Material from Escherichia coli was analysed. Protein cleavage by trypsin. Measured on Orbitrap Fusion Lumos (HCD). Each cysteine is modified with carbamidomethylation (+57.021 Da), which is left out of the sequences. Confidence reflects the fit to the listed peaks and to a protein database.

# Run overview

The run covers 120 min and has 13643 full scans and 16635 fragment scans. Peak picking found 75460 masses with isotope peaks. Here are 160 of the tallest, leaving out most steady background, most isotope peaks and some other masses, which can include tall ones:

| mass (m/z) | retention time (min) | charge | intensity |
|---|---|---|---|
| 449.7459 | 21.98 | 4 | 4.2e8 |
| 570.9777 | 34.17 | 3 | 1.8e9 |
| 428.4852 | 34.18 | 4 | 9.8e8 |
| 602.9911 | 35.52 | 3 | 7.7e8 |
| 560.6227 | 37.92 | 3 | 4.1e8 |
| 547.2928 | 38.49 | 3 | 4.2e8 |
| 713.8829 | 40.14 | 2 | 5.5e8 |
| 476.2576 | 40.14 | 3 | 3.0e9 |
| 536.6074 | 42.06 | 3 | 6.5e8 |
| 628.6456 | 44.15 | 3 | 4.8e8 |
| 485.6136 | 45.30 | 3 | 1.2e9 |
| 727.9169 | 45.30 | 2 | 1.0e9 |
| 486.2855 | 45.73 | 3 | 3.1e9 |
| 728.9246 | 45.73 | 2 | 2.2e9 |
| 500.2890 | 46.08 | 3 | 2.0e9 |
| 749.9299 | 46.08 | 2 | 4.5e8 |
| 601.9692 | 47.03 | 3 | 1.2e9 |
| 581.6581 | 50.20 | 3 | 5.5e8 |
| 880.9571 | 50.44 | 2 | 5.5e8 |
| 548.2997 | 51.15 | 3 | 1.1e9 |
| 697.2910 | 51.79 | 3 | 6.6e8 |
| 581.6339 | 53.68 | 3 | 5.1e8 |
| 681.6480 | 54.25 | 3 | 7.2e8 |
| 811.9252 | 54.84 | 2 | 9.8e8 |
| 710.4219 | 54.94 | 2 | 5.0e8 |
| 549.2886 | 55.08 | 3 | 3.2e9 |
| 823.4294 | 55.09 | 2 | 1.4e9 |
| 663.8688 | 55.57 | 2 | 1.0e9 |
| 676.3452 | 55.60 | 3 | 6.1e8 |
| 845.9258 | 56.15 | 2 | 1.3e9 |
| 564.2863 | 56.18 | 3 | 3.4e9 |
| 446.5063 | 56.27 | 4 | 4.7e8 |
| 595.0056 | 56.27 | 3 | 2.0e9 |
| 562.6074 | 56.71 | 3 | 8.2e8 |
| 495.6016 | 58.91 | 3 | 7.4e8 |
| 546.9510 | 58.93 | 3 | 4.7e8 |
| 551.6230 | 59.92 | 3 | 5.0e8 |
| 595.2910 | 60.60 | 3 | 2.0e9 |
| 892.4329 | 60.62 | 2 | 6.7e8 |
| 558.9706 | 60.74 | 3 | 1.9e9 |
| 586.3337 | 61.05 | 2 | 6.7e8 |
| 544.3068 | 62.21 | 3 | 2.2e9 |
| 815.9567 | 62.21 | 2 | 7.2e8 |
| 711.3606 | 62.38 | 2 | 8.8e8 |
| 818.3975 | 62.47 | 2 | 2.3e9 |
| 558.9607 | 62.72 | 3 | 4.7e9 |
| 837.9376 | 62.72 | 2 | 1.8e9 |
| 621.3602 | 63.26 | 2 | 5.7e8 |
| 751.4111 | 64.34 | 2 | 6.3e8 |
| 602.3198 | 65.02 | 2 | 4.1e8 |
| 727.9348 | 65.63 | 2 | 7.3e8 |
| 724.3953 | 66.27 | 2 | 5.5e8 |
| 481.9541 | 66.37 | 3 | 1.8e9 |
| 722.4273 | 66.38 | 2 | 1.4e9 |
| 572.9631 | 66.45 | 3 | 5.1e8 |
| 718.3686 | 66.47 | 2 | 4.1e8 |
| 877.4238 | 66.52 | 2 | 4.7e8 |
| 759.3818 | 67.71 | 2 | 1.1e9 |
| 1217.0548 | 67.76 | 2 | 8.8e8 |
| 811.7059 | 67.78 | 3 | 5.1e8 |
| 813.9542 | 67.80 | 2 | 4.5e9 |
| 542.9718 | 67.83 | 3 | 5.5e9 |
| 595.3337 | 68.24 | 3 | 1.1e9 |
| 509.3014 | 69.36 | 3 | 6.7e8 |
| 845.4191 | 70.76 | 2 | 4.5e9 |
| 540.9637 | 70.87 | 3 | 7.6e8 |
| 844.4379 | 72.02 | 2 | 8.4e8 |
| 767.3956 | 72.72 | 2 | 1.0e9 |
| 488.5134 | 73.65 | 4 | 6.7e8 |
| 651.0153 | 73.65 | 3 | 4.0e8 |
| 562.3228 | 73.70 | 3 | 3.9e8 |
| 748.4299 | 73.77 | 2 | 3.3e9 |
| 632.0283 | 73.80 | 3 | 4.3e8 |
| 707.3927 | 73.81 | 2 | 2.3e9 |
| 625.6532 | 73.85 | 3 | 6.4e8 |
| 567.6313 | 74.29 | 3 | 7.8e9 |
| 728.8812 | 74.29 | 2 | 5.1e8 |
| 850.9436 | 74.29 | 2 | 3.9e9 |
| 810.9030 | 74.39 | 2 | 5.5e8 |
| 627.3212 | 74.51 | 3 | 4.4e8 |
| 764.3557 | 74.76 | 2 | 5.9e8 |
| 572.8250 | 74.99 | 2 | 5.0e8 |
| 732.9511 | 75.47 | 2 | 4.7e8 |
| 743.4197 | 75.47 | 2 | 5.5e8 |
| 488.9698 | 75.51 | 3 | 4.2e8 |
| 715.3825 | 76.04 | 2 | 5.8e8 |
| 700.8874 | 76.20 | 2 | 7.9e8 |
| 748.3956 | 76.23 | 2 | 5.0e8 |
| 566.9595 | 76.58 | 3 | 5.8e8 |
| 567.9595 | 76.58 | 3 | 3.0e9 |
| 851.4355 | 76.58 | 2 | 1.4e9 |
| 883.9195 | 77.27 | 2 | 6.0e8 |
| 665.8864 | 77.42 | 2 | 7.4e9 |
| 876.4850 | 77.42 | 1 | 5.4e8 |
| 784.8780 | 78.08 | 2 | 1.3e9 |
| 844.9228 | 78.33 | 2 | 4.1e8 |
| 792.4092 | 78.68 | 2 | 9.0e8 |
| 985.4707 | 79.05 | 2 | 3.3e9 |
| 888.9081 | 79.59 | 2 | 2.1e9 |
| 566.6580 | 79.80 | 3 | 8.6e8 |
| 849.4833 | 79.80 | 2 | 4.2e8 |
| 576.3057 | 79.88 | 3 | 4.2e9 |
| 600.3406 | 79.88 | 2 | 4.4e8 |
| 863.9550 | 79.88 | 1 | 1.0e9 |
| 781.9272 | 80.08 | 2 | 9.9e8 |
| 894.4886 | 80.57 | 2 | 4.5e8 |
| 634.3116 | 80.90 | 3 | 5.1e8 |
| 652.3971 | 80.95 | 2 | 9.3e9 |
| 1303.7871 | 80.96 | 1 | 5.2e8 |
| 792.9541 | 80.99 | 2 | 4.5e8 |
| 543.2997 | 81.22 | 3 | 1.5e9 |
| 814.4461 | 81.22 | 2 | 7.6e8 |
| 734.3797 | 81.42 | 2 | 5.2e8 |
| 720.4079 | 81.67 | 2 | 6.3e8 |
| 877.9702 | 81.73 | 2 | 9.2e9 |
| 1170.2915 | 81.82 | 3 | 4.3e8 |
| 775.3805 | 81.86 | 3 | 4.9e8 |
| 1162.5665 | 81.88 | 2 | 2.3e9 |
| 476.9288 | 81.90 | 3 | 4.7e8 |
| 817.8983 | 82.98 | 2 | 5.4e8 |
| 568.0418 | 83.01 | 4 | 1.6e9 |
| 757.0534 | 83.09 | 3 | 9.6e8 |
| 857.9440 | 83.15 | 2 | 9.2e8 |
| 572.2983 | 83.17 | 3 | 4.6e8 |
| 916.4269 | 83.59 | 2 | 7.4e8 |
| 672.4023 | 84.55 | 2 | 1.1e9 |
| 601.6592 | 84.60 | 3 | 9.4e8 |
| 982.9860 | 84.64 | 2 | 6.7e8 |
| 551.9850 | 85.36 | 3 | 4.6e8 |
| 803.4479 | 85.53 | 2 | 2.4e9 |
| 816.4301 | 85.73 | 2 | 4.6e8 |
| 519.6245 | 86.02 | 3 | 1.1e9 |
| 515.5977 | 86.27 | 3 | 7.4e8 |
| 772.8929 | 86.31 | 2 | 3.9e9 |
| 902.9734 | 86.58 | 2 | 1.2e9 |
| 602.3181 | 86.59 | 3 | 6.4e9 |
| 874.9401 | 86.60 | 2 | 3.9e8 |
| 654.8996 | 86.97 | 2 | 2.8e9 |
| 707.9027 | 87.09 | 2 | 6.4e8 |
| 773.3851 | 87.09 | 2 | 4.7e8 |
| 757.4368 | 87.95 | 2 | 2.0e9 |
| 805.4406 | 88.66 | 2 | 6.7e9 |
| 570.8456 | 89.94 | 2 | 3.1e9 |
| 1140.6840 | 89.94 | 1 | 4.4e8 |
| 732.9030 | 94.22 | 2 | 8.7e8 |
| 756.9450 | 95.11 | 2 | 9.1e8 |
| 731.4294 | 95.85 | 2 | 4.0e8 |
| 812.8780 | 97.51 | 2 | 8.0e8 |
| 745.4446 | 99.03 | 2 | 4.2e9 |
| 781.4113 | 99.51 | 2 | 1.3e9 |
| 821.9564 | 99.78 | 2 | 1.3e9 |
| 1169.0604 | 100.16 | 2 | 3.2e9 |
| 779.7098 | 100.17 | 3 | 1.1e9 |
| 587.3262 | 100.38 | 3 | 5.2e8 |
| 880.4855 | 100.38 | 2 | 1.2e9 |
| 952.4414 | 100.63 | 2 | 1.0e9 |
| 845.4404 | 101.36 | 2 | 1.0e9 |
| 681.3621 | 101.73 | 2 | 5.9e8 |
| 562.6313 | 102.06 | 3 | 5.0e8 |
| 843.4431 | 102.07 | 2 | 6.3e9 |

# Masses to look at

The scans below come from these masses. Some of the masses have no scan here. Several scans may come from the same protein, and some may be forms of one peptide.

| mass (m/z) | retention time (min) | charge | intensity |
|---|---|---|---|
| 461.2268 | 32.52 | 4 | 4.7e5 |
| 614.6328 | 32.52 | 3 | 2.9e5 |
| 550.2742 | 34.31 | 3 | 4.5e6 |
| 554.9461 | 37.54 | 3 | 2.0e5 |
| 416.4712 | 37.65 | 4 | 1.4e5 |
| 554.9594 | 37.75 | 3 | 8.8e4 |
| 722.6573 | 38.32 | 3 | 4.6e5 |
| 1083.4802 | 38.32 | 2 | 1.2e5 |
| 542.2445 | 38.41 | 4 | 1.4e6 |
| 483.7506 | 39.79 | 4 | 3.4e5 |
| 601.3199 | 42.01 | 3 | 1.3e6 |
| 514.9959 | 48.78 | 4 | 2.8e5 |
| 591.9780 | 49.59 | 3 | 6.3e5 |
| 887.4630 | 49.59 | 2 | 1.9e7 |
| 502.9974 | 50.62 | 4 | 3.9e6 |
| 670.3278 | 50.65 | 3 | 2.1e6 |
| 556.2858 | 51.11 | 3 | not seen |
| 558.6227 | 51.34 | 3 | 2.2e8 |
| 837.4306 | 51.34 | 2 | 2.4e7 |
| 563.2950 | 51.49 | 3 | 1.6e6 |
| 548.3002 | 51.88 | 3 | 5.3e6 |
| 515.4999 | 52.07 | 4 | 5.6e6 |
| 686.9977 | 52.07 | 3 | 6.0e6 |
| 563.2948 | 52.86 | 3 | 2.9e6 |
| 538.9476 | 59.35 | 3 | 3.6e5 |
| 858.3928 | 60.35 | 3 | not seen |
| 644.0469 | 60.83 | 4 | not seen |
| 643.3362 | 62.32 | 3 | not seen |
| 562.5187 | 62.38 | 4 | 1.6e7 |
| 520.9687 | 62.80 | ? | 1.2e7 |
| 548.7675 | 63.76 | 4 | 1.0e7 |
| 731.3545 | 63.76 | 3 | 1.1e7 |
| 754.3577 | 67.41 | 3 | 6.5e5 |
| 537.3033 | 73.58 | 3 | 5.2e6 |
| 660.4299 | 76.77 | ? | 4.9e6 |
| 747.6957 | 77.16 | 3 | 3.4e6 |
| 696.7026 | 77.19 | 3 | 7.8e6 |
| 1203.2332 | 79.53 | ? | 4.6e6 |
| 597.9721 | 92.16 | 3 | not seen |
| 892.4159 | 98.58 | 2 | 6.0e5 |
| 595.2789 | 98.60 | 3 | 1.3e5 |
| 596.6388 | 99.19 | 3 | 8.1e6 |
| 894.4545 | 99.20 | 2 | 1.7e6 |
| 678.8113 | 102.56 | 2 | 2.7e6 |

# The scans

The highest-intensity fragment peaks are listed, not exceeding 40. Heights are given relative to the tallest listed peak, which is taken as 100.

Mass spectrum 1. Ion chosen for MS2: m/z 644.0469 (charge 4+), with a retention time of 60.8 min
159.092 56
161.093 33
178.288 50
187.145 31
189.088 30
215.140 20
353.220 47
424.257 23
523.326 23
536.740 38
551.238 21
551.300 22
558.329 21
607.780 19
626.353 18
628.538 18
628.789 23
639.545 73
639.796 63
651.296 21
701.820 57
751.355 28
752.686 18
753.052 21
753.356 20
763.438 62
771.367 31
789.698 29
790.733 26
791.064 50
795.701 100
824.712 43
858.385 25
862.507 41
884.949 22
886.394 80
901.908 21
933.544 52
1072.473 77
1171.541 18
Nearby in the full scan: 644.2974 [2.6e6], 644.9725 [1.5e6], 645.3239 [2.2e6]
What it could be:
#1 TSEELHHYYEIVWDEEQTHK, probability 0.90
Peaks accounted for: 795.701 y_18+++, 886.394 y_7, 1072.473 y_8, 639.545 precursor-H2O++++, 639.796 precursor-NH3++++, 701.820 b_11++, 159.092 immonium W, 824.712 y_19+++, 536.740 y_8++, 161.093 a_2, 771.367 y_6, 189.088 b_2, 751.355 b_12++, 901.908 b_14++, 753.356 y_6-H2O, 752.686 y_17+++, 1171.541 y_9

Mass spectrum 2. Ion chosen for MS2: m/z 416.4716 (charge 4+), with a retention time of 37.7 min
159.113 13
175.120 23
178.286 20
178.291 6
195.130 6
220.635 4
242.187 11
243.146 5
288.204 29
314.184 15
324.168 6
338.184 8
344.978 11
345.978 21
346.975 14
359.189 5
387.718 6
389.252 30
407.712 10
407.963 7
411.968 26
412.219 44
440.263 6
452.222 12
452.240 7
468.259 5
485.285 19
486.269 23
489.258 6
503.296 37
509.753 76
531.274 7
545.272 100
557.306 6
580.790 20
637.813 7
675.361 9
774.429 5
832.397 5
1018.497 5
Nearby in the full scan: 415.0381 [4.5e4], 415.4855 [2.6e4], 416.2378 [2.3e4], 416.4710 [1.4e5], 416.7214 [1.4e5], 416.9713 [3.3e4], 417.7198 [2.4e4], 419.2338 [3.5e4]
What it could be:
#1 SVHITHVEDAANTLR, probability 0.99
Peaks accounted for: 545.272 b_10++, 509.753 b_9++, 412.219 precursor-NH3++++, 503.296 y_4, 389.252 y_3, 288.204 y_2, 411.968 precursor-H2O++++, 175.120 y_1, 486.269 y_4-NH3, 580.790 b_11++, 485.285 y_4-H2O, 314.184 y_6-H2O++, 159.113 a_2, 675.361 b_6, 338.184 b_6++, 452.240 b_8++, 637.813 b_12++, 557.306 y_5-NH3, 324.168 b_3, 195.130 y_3++, 489.258 internal HITH, 387.718 b_7++, 243.146 y_4-H2O++, 1018.497 b_9, 774.429 b_7

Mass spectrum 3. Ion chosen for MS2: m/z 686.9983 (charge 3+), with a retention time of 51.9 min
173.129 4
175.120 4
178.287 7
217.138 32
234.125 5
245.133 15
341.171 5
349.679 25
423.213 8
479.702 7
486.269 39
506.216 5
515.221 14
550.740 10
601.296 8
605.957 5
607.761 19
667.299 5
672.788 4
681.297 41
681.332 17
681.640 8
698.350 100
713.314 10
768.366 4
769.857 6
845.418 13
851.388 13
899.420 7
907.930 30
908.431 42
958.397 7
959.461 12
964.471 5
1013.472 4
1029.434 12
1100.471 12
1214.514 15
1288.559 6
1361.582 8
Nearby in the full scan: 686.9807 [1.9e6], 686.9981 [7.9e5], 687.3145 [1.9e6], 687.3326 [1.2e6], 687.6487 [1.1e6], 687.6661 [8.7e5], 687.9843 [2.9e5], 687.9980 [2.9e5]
What it could be:
#1 MIIYLHGFDSNSPGNHEK, probability 0.90
Peaks accounted for: 908.431 y_16++ isotope, 217.138 a_2, 907.930 y_16++, 607.761 y_11-NH3++, 681.332 y_6, 245.133 b_2, 1214.514 y_11-NH3, 851.388 y_15++, 713.314 y_13++, 899.420 y_16-NH3++, 1288.559 y_12, 769.857 y_14++, 964.471 y_17++, 341.171 y_6++, 768.366 y_7
Probably mixed in: TVTHM[Oxidation]QDEAANFPDPVDR [z=3] - 175.120 y_1, 486.269 y_4, 601.296 y_5, 698.350 y_6, 845.418 y_7, 958.397 b_8, 959.461 y_8, 1029.434 b_9, 1100.471 b_10, 1361.582 b_12

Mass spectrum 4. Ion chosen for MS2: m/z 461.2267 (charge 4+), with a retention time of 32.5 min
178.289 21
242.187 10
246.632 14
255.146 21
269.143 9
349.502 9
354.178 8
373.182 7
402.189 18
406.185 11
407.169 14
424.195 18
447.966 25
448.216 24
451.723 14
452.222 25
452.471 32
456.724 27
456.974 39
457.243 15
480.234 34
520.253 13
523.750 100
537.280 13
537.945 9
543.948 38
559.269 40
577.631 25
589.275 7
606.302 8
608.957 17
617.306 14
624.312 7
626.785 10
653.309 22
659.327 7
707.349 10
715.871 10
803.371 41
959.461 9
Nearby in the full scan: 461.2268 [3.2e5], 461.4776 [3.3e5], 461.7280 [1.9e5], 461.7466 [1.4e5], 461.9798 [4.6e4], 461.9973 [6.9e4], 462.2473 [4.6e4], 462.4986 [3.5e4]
What it could be:
#1 QSHAISTASGVGEHFADK, probability 0.99
Peaks accounted for: 523.750 y_10++, 803.371 y_7, 559.269 y_11++, 456.974 precursor-NH3++++, 480.234 y_9++, 456.724 precursor-H2O++++, 653.309 y_13++, 402.189 y_7++, 424.195 b_4, 451.723 y_8++, 407.169 b_4-NH3, 617.306 y_5, 537.280 b_5, 406.185 b_4-H2O, 707.349 b_7-H2O, 269.143 b_5++, 349.502 y_10+++, 959.461 y_9, 606.302 b_6-H2O, 354.178 b_7-H2O++, 624.312 b_6, 373.182 y_11+++

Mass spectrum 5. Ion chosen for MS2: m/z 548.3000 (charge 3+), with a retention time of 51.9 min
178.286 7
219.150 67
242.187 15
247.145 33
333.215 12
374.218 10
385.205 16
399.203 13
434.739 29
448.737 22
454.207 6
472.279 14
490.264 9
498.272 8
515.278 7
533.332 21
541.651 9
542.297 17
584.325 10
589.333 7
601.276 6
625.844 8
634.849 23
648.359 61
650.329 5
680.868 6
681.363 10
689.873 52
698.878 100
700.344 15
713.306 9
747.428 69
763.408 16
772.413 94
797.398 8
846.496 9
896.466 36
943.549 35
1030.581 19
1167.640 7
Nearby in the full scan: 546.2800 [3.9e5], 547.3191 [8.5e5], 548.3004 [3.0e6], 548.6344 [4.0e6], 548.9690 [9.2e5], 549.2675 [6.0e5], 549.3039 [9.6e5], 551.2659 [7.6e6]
What it could be:
#1 VFQTHSPVVDSISVK, probability 0.99
Peaks accounted for: 698.878 y_13++, 772.413 y_14++, 747.428 y_7, 219.150 a_2, 648.359 y_6, 689.873 y_13-H2O++, 896.466 b_8, 943.549 y_9, 247.145 b_2, 634.849 y_12++, 448.737 b_8++, 533.332 y_5, 1030.581 y_10, 542.297 precursor-H2O+++, 763.408 y_14-H2O++, 700.344 b_6, 472.279 y_9++, 399.203 b_7++, 333.215 y_3, 584.325 y_11++, 374.218 y_7++, 846.496 y_8, 498.272 b_9++, 797.398 b_7, 625.844 y_12-H2O++, 515.278 y_14+++, 1167.640 y_11, 454.207 internal QTHS

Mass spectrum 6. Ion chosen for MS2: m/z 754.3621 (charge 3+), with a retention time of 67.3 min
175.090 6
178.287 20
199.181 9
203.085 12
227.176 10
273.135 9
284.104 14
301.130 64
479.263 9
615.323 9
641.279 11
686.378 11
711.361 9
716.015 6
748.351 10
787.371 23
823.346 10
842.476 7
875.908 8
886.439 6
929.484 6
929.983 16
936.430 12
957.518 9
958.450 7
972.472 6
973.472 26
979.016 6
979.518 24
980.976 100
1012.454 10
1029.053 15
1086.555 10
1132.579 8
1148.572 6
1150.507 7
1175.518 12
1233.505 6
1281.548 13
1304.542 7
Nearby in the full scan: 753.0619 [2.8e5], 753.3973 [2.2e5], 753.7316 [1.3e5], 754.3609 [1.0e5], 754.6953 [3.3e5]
What it could be:
#1 YHPLWDE[Methyl]GYLSVGDTHTTR, probability 0.25
#2 YHPLWD[Methyl]EGYLSVGDTHTTR, probability 0.10
Localization is not certain.
Peaks accounted for (top candidate): 980.976 y_17++, 301.130 b_2, 973.472 y_9, 787.371 y_7, 1175.518 b_9, 1012.454 b_8, 1086.555 y_10, 748.351 precursor-H2O+++, 273.135 a_2, 615.323 y_5, 875.908 y_15++, 886.439 y_8

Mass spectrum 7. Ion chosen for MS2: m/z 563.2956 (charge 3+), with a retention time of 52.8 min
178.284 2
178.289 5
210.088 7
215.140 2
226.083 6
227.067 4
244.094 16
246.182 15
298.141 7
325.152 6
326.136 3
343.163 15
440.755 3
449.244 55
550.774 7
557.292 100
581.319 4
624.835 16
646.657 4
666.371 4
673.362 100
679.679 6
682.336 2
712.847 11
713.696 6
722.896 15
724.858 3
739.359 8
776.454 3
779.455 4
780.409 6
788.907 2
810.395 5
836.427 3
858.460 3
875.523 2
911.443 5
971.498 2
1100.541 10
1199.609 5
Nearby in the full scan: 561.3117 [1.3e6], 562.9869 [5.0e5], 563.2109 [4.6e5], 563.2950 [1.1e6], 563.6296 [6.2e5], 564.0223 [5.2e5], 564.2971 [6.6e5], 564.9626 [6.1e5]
What it could be: unknown

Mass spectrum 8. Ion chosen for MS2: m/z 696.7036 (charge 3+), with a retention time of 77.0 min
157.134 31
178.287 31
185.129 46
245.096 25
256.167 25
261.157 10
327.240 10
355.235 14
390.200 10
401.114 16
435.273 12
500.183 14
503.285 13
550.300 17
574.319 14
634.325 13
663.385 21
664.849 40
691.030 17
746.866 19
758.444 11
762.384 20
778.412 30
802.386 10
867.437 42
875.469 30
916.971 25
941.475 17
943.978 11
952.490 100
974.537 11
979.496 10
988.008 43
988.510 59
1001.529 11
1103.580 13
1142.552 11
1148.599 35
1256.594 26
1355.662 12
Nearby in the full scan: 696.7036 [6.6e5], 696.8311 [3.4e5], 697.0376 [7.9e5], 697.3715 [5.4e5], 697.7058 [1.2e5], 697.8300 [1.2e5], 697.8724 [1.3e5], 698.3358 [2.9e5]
What it could be:
#1 IAAVLQHVNSNYDIDLFR, probability 0.99
Peaks accounted for: 952.490 y_16++, 988.510 y_17++ isotope, 185.129 b_2, 988.008 y_17++, 867.437 y_14++, 157.134 a_2, 778.412 y_6, 1256.594 y_10, 916.971 y_15++, 256.167 b_3, 663.385 y_5, 746.866 y_12++, 550.300 y_4, 691.030 precursor-NH3+++, 941.475 y_7, 574.319 b_11++, 355.235 b_4, 1355.662 y_11, 435.273 y_3, 1142.552 y_9, 943.978 y_16-NH3++, 327.240 a_4, 979.496 y_17-NH3++, 802.386 y_13-NH3++

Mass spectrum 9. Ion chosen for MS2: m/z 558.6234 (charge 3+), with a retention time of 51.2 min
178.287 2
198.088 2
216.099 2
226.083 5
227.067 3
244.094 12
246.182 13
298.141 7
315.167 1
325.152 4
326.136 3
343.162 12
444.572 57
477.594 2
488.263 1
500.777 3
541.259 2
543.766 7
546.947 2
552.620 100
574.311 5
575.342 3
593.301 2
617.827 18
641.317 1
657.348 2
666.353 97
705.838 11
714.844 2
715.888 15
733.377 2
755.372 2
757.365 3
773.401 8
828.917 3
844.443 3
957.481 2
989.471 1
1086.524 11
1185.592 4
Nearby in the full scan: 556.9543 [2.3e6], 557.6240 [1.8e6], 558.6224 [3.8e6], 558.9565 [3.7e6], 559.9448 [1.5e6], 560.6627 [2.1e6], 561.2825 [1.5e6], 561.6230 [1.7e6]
What it could be:
#1 QDVPSFRPGDTVEVK, probability 0.99
Peaks accounted for: 552.620 precursor-H2O+++, 666.353 y_12++, 444.572 y_12+++, 617.827 y_11++, 715.888 y_13++, 246.182 y_2, 244.094 b_2, 343.162 b_3, 705.838 b_13-H2O++, 773.401 y_14++, 226.083 b_2-H2O, 574.311 y_10++, 325.152 b_3-H2O, 326.136 b_3-NH3, 844.443 y_8, 227.067 b_2-NH3, 575.342 y_5, 500.777 y_9++, 755.372 b_14-H2O++, 657.348 y_12-H2O++, 216.099 a_2, 714.844 b_13++, 541.259 b_10-H2O++, 477.594 y_13+++, 641.317 b_12-H2O++, 315.167 a_3, 488.263 internal PSFR

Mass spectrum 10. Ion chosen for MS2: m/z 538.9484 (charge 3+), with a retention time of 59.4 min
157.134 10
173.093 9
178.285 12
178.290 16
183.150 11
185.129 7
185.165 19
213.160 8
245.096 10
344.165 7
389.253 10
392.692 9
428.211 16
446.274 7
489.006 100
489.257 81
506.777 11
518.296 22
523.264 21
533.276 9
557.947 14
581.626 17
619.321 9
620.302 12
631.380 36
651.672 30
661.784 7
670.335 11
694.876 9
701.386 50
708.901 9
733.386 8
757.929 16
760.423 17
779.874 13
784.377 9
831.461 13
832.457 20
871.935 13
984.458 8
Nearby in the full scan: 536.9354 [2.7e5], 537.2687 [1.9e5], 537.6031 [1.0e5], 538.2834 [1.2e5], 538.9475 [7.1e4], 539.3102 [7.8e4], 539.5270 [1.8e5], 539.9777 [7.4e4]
What it could be:
#1 HISGQFNAELESIR[Methyl], probability 0.50
#2 HISGQFNAELE[Methyl]SIR, probability 0.35
Localization is not certain.
Peaks accounted for (top candidate): 631.380 y_5, 518.296 y_4, 523.264 b_5, 760.423 y_6, 428.211 b_8++, 831.461 y_7, 670.335 b_6, 389.253 y_3, 533.276 precursor-NH3+++, 784.377 b_7, 392.692 b_7++, 984.458 b_9

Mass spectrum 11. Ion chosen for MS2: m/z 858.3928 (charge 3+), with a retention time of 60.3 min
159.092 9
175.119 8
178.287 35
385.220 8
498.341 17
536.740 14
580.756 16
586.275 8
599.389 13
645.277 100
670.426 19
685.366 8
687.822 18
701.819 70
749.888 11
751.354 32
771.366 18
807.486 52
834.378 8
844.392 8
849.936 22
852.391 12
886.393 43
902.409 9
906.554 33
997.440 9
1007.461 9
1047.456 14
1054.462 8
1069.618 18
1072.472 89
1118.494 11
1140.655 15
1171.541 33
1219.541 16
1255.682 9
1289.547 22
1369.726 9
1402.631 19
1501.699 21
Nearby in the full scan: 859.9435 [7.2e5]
The same neutral mass as scan 1, in a different charge state and at about the same time. Shared peaks include that scan's b_11++, b_12++, y_6, y_7, y_8, y_8++ and y_9.
What it could be:
#1 TSEELHHYYEIVWDEEQTHK, probability 0.99
Peaks accounted for: 645.277 b_10++, 1072.472 y_8, 701.819 b_11++, 886.393 y_7, 1171.541 y_9, 751.354 b_12++, 1289.547 b_10, 1501.699 b_12, 1402.631 b_11, 771.366 y_6, 580.756 b_9++, 536.740 y_8++, 852.391 precursor-H2O+++, 997.440 b_8, 159.092 immonium W, 1007.461 y_15++, 844.392 b_13++, 586.275 y_9++, 834.378 b_7, 385.220 y_3, 1054.462 y_8-H2O

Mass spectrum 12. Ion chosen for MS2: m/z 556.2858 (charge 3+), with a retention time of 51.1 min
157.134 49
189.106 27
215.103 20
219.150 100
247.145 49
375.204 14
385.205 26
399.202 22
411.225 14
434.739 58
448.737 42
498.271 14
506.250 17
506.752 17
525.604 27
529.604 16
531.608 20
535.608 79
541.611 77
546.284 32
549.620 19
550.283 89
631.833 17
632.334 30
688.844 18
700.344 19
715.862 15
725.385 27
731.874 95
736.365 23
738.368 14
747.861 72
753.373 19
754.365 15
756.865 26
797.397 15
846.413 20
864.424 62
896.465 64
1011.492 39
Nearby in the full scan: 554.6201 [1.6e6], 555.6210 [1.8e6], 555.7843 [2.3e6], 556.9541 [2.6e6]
What it could be:
#1 VFQTHSPVVDSISVK + an aluminium ion in place of three protons (+23.958 Da) (site open), probability 0.40
Peaks accounted for: 219.150 a_2, 550.283 precursor-H2O+++, 896.465 b_8, 247.145 b_2, 448.737 b_8++, 399.202 b_7++, 753.373 y_7-H2O, 700.344 b_6, 754.365 y_7-NH3, 797.397 b_7, 498.271 b_9++, 375.204 b_3

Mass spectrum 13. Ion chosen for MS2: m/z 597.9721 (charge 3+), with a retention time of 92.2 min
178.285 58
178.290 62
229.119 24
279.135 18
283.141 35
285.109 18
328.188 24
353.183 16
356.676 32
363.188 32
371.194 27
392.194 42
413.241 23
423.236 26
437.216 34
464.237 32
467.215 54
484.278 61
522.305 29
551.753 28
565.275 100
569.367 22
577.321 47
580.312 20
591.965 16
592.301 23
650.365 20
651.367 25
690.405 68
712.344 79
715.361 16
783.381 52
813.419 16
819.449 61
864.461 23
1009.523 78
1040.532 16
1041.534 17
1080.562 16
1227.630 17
What it could be:
#1 HDAIQFAW[Trp->Kynurenin]ELLTSEK, probability 0.90
Peaks accounted for: 565.275 b_5, 712.344 b_6, 1009.523 y_8, 690.405 y_6, 819.449 y_7, 783.381 b_7, 577.321 y_5, 392.194 b_7++, 283.141 b_5++, 437.216 b_4, 363.188 y_3, 464.237 y_4, 356.676 b_6++, 551.753 b_9++, 592.301 precursor-H2O+++ isotope, 1227.630 y_10, 1080.562 y_9, 715.361 b_12++, 591.965 precursor-H2O+++

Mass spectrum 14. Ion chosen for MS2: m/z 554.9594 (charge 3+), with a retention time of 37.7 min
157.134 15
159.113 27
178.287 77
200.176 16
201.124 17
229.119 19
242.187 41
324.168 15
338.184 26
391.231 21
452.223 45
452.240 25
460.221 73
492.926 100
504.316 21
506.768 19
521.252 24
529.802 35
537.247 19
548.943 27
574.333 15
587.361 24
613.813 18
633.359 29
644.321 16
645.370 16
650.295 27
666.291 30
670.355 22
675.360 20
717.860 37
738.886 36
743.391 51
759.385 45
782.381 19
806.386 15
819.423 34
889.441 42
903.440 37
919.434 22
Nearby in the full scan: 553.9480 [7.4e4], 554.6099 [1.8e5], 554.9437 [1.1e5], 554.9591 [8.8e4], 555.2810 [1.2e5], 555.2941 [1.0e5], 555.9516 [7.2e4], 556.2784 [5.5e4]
Same neutral mass as scan 2, at another charge and at about the same time. Shared peaks include scan 2's b_3, b_6, b_6++ and b_8++.
What it could be:
#1 SVHITHVEDAANTLR, probability 0.99
Peaks accounted for: 492.926 y_13+++, 889.441 y_8, 738.886 y_13++, 159.113 a_2, 338.184 b_6++, 452.240 b_8++, 670.355 y_12++, 675.360 b_6, 613.813 y_11++, 645.370 y_6, 574.333 y_5, 324.168 b_3

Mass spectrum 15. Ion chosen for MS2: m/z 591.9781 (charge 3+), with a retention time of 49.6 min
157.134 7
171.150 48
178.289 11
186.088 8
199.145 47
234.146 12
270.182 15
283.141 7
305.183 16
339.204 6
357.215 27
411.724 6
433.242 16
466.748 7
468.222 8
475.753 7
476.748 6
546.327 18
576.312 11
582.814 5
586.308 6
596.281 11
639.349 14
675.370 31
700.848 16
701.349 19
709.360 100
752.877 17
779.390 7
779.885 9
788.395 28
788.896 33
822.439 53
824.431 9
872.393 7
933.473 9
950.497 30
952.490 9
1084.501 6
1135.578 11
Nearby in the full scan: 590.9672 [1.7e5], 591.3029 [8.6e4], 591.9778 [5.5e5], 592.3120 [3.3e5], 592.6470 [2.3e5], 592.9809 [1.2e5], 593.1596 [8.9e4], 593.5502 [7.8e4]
What it could be:
#1 VVASPGQGQQFEIQASK, probability 0.99
Peaks accounted for: 709.360 y_13++, 822.439 y_7, 171.150 a_2, 199.145 b_2, 788.896 y_15++ isotope, 675.370 y_6, 950.497 y_8, 788.395 y_15++, 357.215 b_4, 701.349 y_13-NH3++ isotope, 546.327 y_5, 752.877 y_14++, 433.242 y_4, 305.183 y_3, 700.848 y_13-NH3++, 270.182 b_3, 639.349 b_7, 234.146 y_2, 1135.578 y_10, 596.281 internal PGQGQQ, 824.431 b_9, 779.885 y_15-NH3++, 952.490 b_10, 933.473 y_8-NH3, 186.088 internal GQ, 468.222 internal PGQGQ, 466.748 y_8-H2O++, 779.390 y_15-H2O++, 475.753 y_8++, 283.141 internal PGQ, 339.204 b_4-H2O, 586.308 precursor-NH3+++, 411.724 y_7++

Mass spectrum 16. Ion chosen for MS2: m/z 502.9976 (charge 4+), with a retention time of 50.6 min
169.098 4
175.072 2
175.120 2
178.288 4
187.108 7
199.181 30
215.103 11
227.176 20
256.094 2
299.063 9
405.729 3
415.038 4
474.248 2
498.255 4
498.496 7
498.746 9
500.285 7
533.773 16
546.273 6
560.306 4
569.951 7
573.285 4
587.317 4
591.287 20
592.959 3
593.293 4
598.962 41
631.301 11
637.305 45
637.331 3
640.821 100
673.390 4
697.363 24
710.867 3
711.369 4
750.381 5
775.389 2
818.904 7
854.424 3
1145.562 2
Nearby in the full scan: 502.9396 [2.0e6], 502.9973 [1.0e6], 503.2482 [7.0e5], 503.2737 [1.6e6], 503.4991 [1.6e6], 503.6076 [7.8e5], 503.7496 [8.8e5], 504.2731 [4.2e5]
What it could be:
#1 VDSASEFKGYDHLELNGK, probability 0.99
Peaks accounted for: 637.305 y_17+++, 598.962 y_16+++, 215.103 b_2, 498.746 precursor-NH3++++, 569.951 y_15+++, 498.496 precursor-H2O++++, 187.108 a_2, 818.904 y_14++, 546.273 y_14+++, 673.390 y_6, 573.285 y_10++, 711.369 y_12++ isotope, 560.306 y_5, 710.867 y_12++, 854.424 y_15++, 405.729 y_7++, 637.331 y_11++, 474.248 y_12+++, 1145.562 y_10, 775.389 y_13++

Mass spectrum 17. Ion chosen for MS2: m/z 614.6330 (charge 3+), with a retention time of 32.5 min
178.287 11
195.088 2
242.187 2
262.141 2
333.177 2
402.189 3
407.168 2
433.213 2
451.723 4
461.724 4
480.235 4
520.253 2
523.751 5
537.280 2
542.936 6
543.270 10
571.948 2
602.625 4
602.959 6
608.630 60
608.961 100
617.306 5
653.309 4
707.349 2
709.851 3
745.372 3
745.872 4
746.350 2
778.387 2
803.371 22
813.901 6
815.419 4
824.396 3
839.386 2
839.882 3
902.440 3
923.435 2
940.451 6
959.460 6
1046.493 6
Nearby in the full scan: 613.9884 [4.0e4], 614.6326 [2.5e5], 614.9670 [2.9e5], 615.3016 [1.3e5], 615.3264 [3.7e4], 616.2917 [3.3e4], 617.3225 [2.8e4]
The same neutral mass as scan 4, in a different charge state and at about the same time. Shared peaks include that scan's y_5, y_7, y_7++, y_8++, y_9, y_9++, y_10++ and y_13++.
What it could be:
#1 QSHAISTASGVGEHFADK, probability 0.99
Peaks accounted for: 608.961 precursor-NH3+++, 608.630 precursor-H2O+++, 803.371 y_7, 543.270 y_16+++ isotope, 959.460 y_9, 1046.493 y_10, 542.936 y_16+++, 813.901 y_16++, 940.451 b_10, 617.306 y_5, 523.751 y_10++, 653.309 y_13++, 745.872 y_15++ isotope, 451.723 y_8++, 461.724 b_10-H2O++, 480.235 y_9++, 902.440 y_8, 709.851 y_14++, 402.189 y_7++, 745.372 y_15++, 839.882 b_17-NH3++, 778.387 b_8-H2O, 746.350 y_6, 571.948 y_17+++, 537.280 b_5, 262.141 y_2, 433.213 b_9-H2O++, 707.349 b_7-H2O, 407.168 b_4-NH3, 839.386 b_17-H2O++, 333.177 y_3

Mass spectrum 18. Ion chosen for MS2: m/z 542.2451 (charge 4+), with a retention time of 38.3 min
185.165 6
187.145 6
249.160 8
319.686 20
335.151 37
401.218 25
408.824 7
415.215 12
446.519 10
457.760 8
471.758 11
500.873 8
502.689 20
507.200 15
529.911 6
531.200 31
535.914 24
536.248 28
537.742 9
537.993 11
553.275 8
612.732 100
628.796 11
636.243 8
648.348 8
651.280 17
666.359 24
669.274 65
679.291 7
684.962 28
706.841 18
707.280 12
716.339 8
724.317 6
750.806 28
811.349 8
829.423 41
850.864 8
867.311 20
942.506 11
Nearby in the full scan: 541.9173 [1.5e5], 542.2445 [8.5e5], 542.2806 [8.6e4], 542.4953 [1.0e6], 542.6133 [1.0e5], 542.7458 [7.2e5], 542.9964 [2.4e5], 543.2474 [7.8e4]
What it could be:
#1 LTNHSLYLYGHCAEGDCR, probability 0.99
Peaks accounted for: 612.732 y_10++, 669.274 y_11++, 829.423 b_7, 335.151 y_2, 531.200 y_9++, 536.248 b_5-NH3, 684.962 y_17+++, 750.806 y_12++, 666.359 b_6, 867.311 y_7, 502.689 y_8++, 651.280 y_16+++, 507.200 y_4, 707.280 y_6, 415.215 b_7++, 537.993 precursor-NH3++++, 471.758 b_8++, 942.506 b_8, 446.519 y_11+++, 537.742 precursor-H2O++++, 500.873 y_12+++, 553.275 b_5, 636.243 y_5, 850.864 y_14++, 648.348 b_6-H2O, 408.824 y_10+++, 187.145 a_2

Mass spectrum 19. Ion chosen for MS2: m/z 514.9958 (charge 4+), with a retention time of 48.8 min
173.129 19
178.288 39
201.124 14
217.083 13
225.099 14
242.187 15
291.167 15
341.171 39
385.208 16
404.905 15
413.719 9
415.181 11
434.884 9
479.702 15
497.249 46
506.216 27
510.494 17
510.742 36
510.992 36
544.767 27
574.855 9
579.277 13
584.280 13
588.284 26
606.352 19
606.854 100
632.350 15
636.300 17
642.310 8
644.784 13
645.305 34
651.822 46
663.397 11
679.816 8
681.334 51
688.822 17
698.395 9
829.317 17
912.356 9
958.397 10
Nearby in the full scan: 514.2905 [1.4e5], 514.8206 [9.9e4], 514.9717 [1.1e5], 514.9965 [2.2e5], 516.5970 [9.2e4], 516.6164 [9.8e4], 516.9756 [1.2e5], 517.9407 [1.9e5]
What it could be: no reliable match

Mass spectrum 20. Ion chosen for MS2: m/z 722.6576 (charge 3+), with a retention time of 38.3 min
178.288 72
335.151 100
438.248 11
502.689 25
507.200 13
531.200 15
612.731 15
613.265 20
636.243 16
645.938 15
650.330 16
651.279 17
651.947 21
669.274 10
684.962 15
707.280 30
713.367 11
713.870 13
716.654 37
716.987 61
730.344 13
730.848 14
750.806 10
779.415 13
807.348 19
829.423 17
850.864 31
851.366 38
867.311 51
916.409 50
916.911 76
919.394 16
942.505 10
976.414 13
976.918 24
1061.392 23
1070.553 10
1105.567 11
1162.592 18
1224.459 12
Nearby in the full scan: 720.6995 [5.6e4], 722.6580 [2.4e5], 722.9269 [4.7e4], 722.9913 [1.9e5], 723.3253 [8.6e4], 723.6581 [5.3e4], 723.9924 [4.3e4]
The same neutral mass as scan 18, at another charge and at about the same time. Recurring here: that scan's y_8++, y_9++, y_10++, y_11++, y_12++, y_14++, y_16+++ and y_17+++.
What it could be:
#1 LTNHSLYLYGHCAEGDCR, probability 0.99
Peaks accounted for: 335.151 y_2, 916.911 b_16++ isotope, 716.987 precursor-NH3+++, 867.311 y_7, 916.409 b_16++, 851.366 y_14++ isotope, 716.654 precursor-H2O+++, 850.864 y_14++, 707.280 y_6, 502.689 y_8++, 976.918 y_16++ isotope, 1061.392 y_9, 613.265 y_15+++, 807.348 y_13++, 1162.592 b_10, 651.279 y_16+++, 829.423 b_7, 919.394 y_15++, 636.243 y_5, 650.330 b_11++, 531.200 y_9++, 612.731 y_10++, 684.962 y_17+++, 730.848 b_12++ isotope, 507.200 y_4, 976.414 y_16++, 730.344 b_12++, 1224.459 y_10, 1105.567 b_9, 942.505 b_8, 750.806 y_12++, 669.274 y_11++

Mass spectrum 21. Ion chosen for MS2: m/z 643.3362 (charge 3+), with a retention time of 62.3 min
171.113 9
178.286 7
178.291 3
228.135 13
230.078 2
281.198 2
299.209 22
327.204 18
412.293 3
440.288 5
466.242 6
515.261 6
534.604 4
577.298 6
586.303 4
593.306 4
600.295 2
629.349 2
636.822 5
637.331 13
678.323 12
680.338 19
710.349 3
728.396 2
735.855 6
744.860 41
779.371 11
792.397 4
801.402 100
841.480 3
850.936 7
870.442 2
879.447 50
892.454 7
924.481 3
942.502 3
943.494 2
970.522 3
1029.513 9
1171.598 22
What it could be:
#1 GLGVIESSGVHLTPDYQR, probability 0.99
Peaks accounted for: 801.402 y_14++, 879.447 y_16++, 744.860 y_13++, 299.209 a_4, 680.338 y_12++, 327.204 b_4, 228.135 b_3, 637.331 precursor-H2O+++, 678.323 y_5, 779.371 y_6, 1029.513 y_8, 171.113 b_2, 892.454 y_7, 850.936 y_15++, 735.855 y_13-H2O++, 466.242 y_3, 515.261 y_8++, 440.288 b_5, 636.822 y_11++, 792.397 y_14-H2O++, 593.306 y_10++, 412.293 a_5, 870.442 y_16-H2O++

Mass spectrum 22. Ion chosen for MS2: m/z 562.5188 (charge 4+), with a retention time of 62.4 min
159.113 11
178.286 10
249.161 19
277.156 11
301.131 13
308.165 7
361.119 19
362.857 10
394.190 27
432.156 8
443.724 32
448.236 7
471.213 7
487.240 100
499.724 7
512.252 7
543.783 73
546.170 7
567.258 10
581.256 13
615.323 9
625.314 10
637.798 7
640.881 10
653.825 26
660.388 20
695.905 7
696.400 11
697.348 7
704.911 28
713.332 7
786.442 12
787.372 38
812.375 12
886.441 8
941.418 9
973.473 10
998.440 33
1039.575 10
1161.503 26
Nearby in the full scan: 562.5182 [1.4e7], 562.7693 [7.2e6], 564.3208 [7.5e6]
What it could be:
#1 YHPLWDEGYLSVGDTHTTR, probability 0.99
Peaks accounted for: 487.240 y_9++, 543.783 y_10++, 787.372 y_7, 998.440 b_8, 443.724 y_8++, 394.190 y_7++, 1161.503 b_9, 653.825 y_12++, 249.161 internal YL-CO, 301.131 b_2, 581.256 b_9++, 812.375 b_6, 277.156 internal YL, 973.473 y_9, 625.314 y_11++, 362.857 y_10+++, 615.323 y_5, 941.418 b_7, 886.441 y_8, 471.213 b_7++, 499.724 b_8++, 512.252 internal PLWD, 697.348 b_5, 637.798 b_10++, 308.165 y_5++

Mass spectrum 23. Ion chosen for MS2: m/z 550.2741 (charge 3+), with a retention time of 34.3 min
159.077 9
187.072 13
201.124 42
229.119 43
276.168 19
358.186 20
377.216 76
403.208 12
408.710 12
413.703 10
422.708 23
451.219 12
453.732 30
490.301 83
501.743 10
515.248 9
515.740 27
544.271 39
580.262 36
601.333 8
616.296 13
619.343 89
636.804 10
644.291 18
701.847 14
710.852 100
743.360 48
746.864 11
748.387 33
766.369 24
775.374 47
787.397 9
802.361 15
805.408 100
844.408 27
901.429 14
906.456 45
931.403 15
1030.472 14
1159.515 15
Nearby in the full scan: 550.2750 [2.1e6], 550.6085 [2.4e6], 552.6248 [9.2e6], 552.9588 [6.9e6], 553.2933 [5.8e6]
What it could be:
#1 VEGKDDVTGEELTTR, probability 0.99
Peaks accounted for: 805.408 y_7, 710.852 y_13++, 619.343 y_5, 490.301 y_4, 377.216 y_3, 743.360 b_7, 775.374 y_14++, 906.456 y_8, 229.119 b_2, 201.124 a_2, 544.271 precursor-H2O+++, 580.262 b_11++, 748.387 y_6, 453.732 y_8++, 844.408 b_8, 515.740 b_10++, 766.369 y_14-H2O++, 422.708 b_8++, 276.168 y_2, 644.291 b_6, 1159.515 b_11, 901.429 b_9, 1030.472 b_10, 701.847 y_13-H2O++, 187.072 internal EG, 616.296 a_6, 451.219 b_9++, 403.208 y_7++, 636.804 b_12++, 413.703 b_8-H2O++, 787.397 y_7-H2O, 159.077 internal TG, 601.333 y_5-H2O

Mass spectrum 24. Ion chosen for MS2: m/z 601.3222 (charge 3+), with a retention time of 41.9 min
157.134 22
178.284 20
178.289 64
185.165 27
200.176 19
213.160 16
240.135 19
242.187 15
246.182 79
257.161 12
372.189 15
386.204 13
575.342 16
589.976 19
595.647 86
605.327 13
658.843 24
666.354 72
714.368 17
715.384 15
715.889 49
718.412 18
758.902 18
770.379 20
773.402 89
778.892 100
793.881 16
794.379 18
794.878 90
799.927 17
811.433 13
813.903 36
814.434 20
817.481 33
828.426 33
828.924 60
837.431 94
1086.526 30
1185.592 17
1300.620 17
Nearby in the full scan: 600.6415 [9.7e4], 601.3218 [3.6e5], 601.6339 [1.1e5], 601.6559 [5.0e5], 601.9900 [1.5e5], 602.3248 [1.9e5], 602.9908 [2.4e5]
Relative to scan 9, this peptide measures about 128.10 Da heavier. The peaks in common include scan 9's y_2, y_5, y_12++, y_13++ and y_14++. Shifted by that mass, divided by the ion's charge: scan 9's b_2 to 372.189 (b_3 here), b_13++ to 778.892 (b_14++ here).
What it could be:
#1 KQDVPSFRPGDTVEVK, probability 0.99
Peaks accounted for: 778.892 b_14++, 837.431 y_15++, 773.402 y_14++, 595.647 precursor-NH3+++, 246.182 y_2, 666.354 y_12++, 828.924 y_15-NH3++, 715.889 y_13++, 828.426 b_15++, 770.379 b_14-NH3++, 240.135 b_2-NH3, 714.368 b_13++, 575.342 y_5, 372.189 b_3, 257.161 b_2

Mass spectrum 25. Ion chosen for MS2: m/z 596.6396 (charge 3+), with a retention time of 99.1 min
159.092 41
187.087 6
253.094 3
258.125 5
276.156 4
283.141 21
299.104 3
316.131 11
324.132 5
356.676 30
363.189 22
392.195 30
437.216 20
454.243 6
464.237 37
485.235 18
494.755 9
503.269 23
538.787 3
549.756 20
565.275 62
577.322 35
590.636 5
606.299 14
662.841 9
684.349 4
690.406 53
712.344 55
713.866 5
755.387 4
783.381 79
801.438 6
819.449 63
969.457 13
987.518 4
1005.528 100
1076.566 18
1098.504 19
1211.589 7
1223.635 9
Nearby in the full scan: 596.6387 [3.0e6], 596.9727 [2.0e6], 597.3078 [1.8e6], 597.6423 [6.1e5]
Compared with scan 13, this peptide measures about 4.00 Da lighter. The peaks in common include that scan's b_6++, b_7, b_7++, y_3, y_4, y_5, y_6 and y_7. Shifted by that mass, divided by the ion's charge: that scan's b_9++ to 549.756, y_8 to 1005.528, y_9 to 1076.566, y_10 to 1223.635.
What it could be:
#1 HDAIQFAWELLTSEK, probability 0.99
Peaks accounted for: 1005.528 y_8, 783.381 b_7, 819.449 y_7, 565.275 b_5, 712.344 b_6, 690.406 y_6, 159.092 immonium W, 464.237 y_4, 577.322 y_5, 392.195 b_7++, 356.676 b_6++, 503.269 y_8++, 363.189 y_3, 283.141 b_5++, 437.216 b_4, 549.756 b_9++, 1098.504 b_9, 485.235 b_8++, 1076.566 y_9, 606.299 b_10++, 969.457 b_8, 316.131 internal WE, 1223.635 y_10, 494.755 y_8-NH3++, 662.841 b_11++, 1211.589 b_10, 801.438 y_7-H2O, 590.636 precursor-H2O+++, 324.132 b_3, 258.125 internal AW, 987.518 y_8-H2O, 755.387 a_7, 276.156 y_2, 684.349 a_6, 253.094 b_2, 538.787 y_9++

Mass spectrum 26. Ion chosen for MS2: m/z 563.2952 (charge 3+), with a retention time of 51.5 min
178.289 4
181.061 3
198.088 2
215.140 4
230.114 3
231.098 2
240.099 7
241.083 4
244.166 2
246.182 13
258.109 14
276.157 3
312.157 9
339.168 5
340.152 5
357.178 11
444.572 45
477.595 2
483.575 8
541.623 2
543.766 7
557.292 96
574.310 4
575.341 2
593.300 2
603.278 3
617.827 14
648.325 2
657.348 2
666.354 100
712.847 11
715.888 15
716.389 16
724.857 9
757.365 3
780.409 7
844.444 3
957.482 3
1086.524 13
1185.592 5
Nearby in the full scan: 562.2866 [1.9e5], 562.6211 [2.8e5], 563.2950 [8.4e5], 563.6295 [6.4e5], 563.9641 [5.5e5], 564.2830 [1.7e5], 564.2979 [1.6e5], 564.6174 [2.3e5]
What it could be: no peptide assigned

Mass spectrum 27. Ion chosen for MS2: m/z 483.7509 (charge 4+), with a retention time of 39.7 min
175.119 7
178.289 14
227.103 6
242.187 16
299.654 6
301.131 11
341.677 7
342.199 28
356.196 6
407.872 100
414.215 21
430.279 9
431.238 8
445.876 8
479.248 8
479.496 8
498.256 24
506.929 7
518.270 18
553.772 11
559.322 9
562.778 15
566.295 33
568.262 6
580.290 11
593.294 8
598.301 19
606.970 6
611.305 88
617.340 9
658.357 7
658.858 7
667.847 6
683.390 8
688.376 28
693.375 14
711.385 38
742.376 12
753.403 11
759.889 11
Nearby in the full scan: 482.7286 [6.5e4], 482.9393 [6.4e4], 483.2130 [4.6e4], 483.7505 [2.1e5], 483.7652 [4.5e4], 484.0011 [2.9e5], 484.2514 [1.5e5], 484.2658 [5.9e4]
What it could be:
#1 LYHPSLPENQGHEIAAR, probability 0.99
Peaks accounted for: 407.872 y_11+++, 611.305 y_11++, 711.385 b_6, 498.256 y_9++, 414.215 b_3, 598.301 b_5, 562.778 y_10++, 693.375 b_6-H2O, 580.290 b_5-H2O, 759.889 y_14++, 753.403 y_7, 553.772 y_10-H2O++, 301.131 internal YH, 430.279 y_4, 559.322 y_5, 479.248 precursor-H2O++++, 479.496 precursor-NH3++++, 683.390 a_6, 506.929 y_14+++, 175.119 y_1, 227.103 internal PE, 356.196 b_6++, 606.970 y_16+++, 667.847 y_12++, 299.654 b_5++

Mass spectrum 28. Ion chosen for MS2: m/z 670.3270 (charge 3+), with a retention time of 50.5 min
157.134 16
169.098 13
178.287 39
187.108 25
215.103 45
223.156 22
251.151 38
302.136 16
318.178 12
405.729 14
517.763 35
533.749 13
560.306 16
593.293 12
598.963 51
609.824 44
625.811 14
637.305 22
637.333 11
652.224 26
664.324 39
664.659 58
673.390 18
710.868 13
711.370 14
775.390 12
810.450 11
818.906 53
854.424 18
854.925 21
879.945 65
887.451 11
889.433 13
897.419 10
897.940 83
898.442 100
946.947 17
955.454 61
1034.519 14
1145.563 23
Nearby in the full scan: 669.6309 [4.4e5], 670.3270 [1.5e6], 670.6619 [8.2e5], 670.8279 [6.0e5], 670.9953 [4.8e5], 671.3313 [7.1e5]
Same neutral mass as scan 16, at another charge and at about the same time. Recurring here: scan 16's y_10, y_11++, y_12++, y_13++, y_14++, y_15++, y_16+++ and y_17+++.
What it could be:
#1 VDSASEFKGYDHLELNGK, probability 0.99
Peaks accounted for: 898.442 y_16++ isotope, 897.940 y_16++, 955.454 y_17++, 664.659 precursor-NH3+++, 818.906 y_14++, 598.963 y_16+++, 215.103 b_2, 664.324 precursor-H2O+++, 251.151 internal HL, 187.108 a_2, 1145.563 y_10, 637.305 y_17+++, 223.156 internal HL-CO, 854.925 y_15++ isotope, 854.424 y_15++, 673.390 y_6, 946.947 y_17-NH3++, 560.306 y_5, 302.136 b_3, 711.370 y_12++ isotope, 405.729 y_7++, 889.433 y_16-NH3++, 533.749 b_10-H2O++, 710.868 y_12++, 775.390 y_13++, 318.178 y_3, 637.333 y_11++, 810.450 y_7

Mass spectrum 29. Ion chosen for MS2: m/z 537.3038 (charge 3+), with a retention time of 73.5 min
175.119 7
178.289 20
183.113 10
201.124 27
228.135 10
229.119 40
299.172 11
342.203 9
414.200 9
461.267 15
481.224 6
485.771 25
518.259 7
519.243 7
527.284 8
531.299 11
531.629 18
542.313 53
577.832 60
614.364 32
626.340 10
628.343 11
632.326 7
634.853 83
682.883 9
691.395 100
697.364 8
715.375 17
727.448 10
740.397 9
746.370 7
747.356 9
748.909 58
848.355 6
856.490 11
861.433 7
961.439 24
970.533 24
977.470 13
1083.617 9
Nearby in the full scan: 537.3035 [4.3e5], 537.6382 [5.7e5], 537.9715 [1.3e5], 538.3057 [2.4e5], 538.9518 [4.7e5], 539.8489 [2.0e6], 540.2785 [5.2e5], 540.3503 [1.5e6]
What it could be:
#1 LDLNALNELPKVDR, probability 0.99
Peaks accounted for: 691.395 y_12++, 634.853 y_11++, 577.832 y_10++, 748.909 y_13++, 542.313 y_9++, 229.119 b_2, 614.364 y_5, 201.124 a_2, 485.771 y_8++, 970.533 y_8, 531.629 precursor-NH3+++, 461.267 y_12+++, 299.172 y_5-NH3++, 856.490 y_7, 531.299 precursor-H2O+++, 727.448 y_6, 626.340 y_11-NH3++, 228.135 internal LN, 414.200 internal DLNA, 682.883 y_12-NH3++, 1083.617 y_9, 740.397 y_13-NH3++, 342.203 b_3, 527.284 b_5, 175.119 y_1

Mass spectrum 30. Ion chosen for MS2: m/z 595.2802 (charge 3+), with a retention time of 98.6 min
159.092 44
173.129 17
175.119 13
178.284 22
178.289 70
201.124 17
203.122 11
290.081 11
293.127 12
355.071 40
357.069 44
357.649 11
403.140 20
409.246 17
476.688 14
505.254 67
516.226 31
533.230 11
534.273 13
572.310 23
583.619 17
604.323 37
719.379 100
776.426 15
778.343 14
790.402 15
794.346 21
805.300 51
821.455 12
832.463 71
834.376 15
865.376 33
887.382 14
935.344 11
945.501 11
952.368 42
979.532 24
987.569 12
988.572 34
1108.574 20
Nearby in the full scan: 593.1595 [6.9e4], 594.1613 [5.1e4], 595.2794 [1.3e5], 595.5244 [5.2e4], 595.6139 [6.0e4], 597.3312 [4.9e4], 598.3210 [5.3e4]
What it could be:
#1 CQNICEFIFYYVK, probability 0.99
Peaks accounted for: 719.379 y_5, 832.463 y_6, 805.300 b_6, 952.368 b_7, 516.226 b_4, 979.532 y_7, 572.310 y_4, 1108.574 y_8, 403.140 b_3, 409.246 y_3, 935.344 b_7-NH3

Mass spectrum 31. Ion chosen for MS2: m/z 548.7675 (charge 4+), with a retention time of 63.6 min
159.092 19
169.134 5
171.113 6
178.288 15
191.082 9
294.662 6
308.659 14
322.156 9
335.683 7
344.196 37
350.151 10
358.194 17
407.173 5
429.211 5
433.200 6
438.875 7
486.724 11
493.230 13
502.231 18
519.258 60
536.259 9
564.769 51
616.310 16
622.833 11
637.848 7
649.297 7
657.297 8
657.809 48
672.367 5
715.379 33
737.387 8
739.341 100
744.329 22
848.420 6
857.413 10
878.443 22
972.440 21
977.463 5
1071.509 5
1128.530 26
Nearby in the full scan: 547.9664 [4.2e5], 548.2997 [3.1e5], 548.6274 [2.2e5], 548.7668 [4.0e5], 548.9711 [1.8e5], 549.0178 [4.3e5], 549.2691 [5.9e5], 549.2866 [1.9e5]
What it could be:
#1 KFENPVYWGVDLSSEHER, probability 0.99
Peaks accounted for: 739.341 y_12++, 519.258 b_4, 564.769 y_10++, 657.809 y_11++, 715.379 b_6, 1128.530 y_10, 744.329 y_6, 878.443 b_7, 972.440 y_8, 159.092 immonium W, 502.231 b_4-NH3, 358.194 b_6++, 616.310 b_5, 308.659 b_5++, 493.230 y_12+++, 486.724 y_8++, 350.151 internal YW, 857.413 y_7, 322.156 internal YW-CO, 536.259 y_9++, 657.297 y_5, 438.875 y_11+++, 649.297 y_11-NH3++, 429.211 y_7++, 1071.509 y_9, 407.173 internal YWG

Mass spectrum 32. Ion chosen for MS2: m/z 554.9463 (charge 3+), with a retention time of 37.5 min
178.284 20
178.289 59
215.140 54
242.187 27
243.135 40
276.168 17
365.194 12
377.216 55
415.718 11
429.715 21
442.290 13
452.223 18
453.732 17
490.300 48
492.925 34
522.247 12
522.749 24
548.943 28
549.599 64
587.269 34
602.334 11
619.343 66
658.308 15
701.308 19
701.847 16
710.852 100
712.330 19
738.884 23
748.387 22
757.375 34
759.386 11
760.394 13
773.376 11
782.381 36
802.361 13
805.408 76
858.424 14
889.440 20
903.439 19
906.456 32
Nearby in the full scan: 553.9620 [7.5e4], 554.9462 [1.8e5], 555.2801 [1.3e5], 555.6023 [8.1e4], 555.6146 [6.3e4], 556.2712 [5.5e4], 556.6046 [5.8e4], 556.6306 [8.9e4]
Against scan 23, the neutral mass is about 14.02 Da heavier. The peaks in common include scan 23's y_3, y_4, y_5, y_6, y_7, y_8, y_8++ and y_13++. Moved by the same mass, divided by the ion's charge: scan 23's b_2 to 243.135, b_6 to 658.308, b_7 to 757.375, b_8 to 858.424, b_8++ to 429.715.
What it could be:
#1 VE[Methyl]GKDDVTGEELTTR, probability 0.90
Peaks accounted for: 710.852 y_13++, 805.408 y_7, 619.343 y_5, 377.216 y_3, 215.140 a_2, 490.300 y_4, 243.135 b_2, 782.381 y_14++, 587.269 b_11++, 757.375 b_7, 906.456 y_8, 548.943 precursor-H2O+++, 522.749 b_10++, 748.387 y_6, 429.715 b_8++, 453.732 y_8++, 276.168 y_2, 701.847 y_13-H2O++, 658.308 b_6, 858.424 b_8, 773.376 y_14-H2O++

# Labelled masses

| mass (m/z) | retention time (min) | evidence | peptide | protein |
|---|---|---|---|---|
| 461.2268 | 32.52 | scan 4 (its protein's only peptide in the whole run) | QSHAISTASGVGEHFADK | murF (rests on one peptide) |
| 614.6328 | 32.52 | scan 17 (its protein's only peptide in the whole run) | QSHAISTASGVGEHFADK | murF (rests on one peptide) |
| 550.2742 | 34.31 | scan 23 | VEGKDDVTGEELTTR | adk |
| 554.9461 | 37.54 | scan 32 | VE[Methyl]GKDDVTGEELTTR | adk |
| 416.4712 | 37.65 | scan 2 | SVHITHVEDAANTLR | gatZ |
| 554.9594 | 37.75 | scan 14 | SVHITHVEDAANTLR | gatZ |
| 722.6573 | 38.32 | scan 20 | LTNHSLYLYGHCAEGDCR | fur |
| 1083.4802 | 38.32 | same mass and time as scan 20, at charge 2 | LTNHSLYLYGHCAEGDCR | fur |
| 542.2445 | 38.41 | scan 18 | LTNHSLYLYGHCAEGDCR | fur |
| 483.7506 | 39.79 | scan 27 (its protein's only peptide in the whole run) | LYHPSLPENQGHEIAAR | metB (rests on one peptide) |
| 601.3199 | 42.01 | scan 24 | KQDVPSFRPGDTVEVK | rplS |
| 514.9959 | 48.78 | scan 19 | not assigned | - |
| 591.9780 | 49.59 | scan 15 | VVASPGQGQQFEIQASK | asnS |
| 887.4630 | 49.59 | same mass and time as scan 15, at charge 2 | VVASPGQGQQFEIQASK | asnS |
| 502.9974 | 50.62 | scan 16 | VDSASEFKGYDHLELNGK | alaS |
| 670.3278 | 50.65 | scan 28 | VDSASEFKGYDHLELNGK | alaS |
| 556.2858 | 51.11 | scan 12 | VFQTHSPVVDSISVK, carrying an aluminium ion in place of three protons (+23.958 Da) at an undetermined site (only a guess) | rplS, if the peptide is right |
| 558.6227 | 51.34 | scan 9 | QDVPSFRPGDTVEVK | rplS |
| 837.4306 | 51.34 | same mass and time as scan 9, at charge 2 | QDVPSFRPGDTVEVK | rplS |
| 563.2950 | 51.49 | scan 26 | not assigned | - |
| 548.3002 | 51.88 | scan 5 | VFQTHSPVVDSISVK | rplS |
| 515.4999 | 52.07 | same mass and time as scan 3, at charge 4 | MIIYLHGFDSNSPGNHEK | ycfP |
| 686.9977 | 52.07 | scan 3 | MIIYLHGFDSNSPGNHEK | ycfP |
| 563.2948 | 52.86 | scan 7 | not assigned | - |
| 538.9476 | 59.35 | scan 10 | HISGQFNAELESIR[Methyl] (site uncertain) | phoU |
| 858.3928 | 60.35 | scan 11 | TSEELHHYYEIVWDEEQTHK | ycfP |
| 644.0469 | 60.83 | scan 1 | TSEELHHYYEIVWDEEQTHK | ycfP |
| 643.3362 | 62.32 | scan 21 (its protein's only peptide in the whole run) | GLGVIESSGVHLTPDYQR | hypD (rests on one peptide) |
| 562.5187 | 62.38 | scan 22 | YHPLWDEGYLSVGDTHTTR | cysH |
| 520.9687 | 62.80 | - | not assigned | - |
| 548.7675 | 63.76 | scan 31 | KFENPVYWGVDLSSEHER | asnS |
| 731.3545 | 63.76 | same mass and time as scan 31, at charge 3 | KFENPVYWGVDLSSEHER | asnS |
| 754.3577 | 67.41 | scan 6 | YHPLWDE[Methyl]GYLSVGDTHTTR (only a guess) | cysH, if the peptide is right |
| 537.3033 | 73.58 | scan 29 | LDLNALNELPKVDR | cysH |
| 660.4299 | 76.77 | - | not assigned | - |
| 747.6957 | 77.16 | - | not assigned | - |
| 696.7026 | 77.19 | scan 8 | IAAVLQHVNSNYDIDLFR | alaS |
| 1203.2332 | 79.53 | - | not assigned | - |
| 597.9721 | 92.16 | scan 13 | HDAIQFAW[Trp->Kynurenin]ELLTSEK | alaS |
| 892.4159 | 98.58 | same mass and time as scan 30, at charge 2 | CQNICEFIFYYVK | phoU |
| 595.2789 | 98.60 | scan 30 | CQNICEFIFYYVK | phoU |
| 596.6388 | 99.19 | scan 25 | HDAIQFAWELLTSEK | alaS |
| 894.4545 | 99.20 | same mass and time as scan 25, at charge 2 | HDAIQFAWELLTSEK | alaS |
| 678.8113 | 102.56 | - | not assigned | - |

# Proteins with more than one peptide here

- Scans 1, 3 and 11: 2 peptides of UPF0227 protein YcfP (ycfP, P0A8E3). These scans cover residues 1-18 and 143-162 of its 180 residues.
- Scans 5, 9 and 24: 3 peptides of Large ribosomal subunit protein bL19 (rplS, P0A7K8). These scans cover residues 14-29 and 73-87 of its 115 residues. Scan 12 may belong here too.
- Scans 8, 13, 16, 25 and 28: 3 peptides of Alanine--tRNA ligase (alaS, P00957). These scans cover residues 105-119, 244-261 and 452-469 of its 876 residues.
- Scans 10 and 30: 2 peptides of Phosphate-specific transport system accessory protein PhoU (phoU, P0A9K7). These scans cover residues 9-22 and 206-218 of its 241 residues.
- Scans 15 and 31: 2 peptides of Asparagine--tRNA ligase (asnS, P0A8M0). These scans cover residues 80-96 and 326-343 of its 466 residues.
- Scans 22 and 29: 2 peptides of Phosphoadenosine 5'-phosphosulfate reductase (cysH, Q8X7U3). These scans cover residues 4-17 and 201-219 of its 244 residues. Scan 6 may belong here too.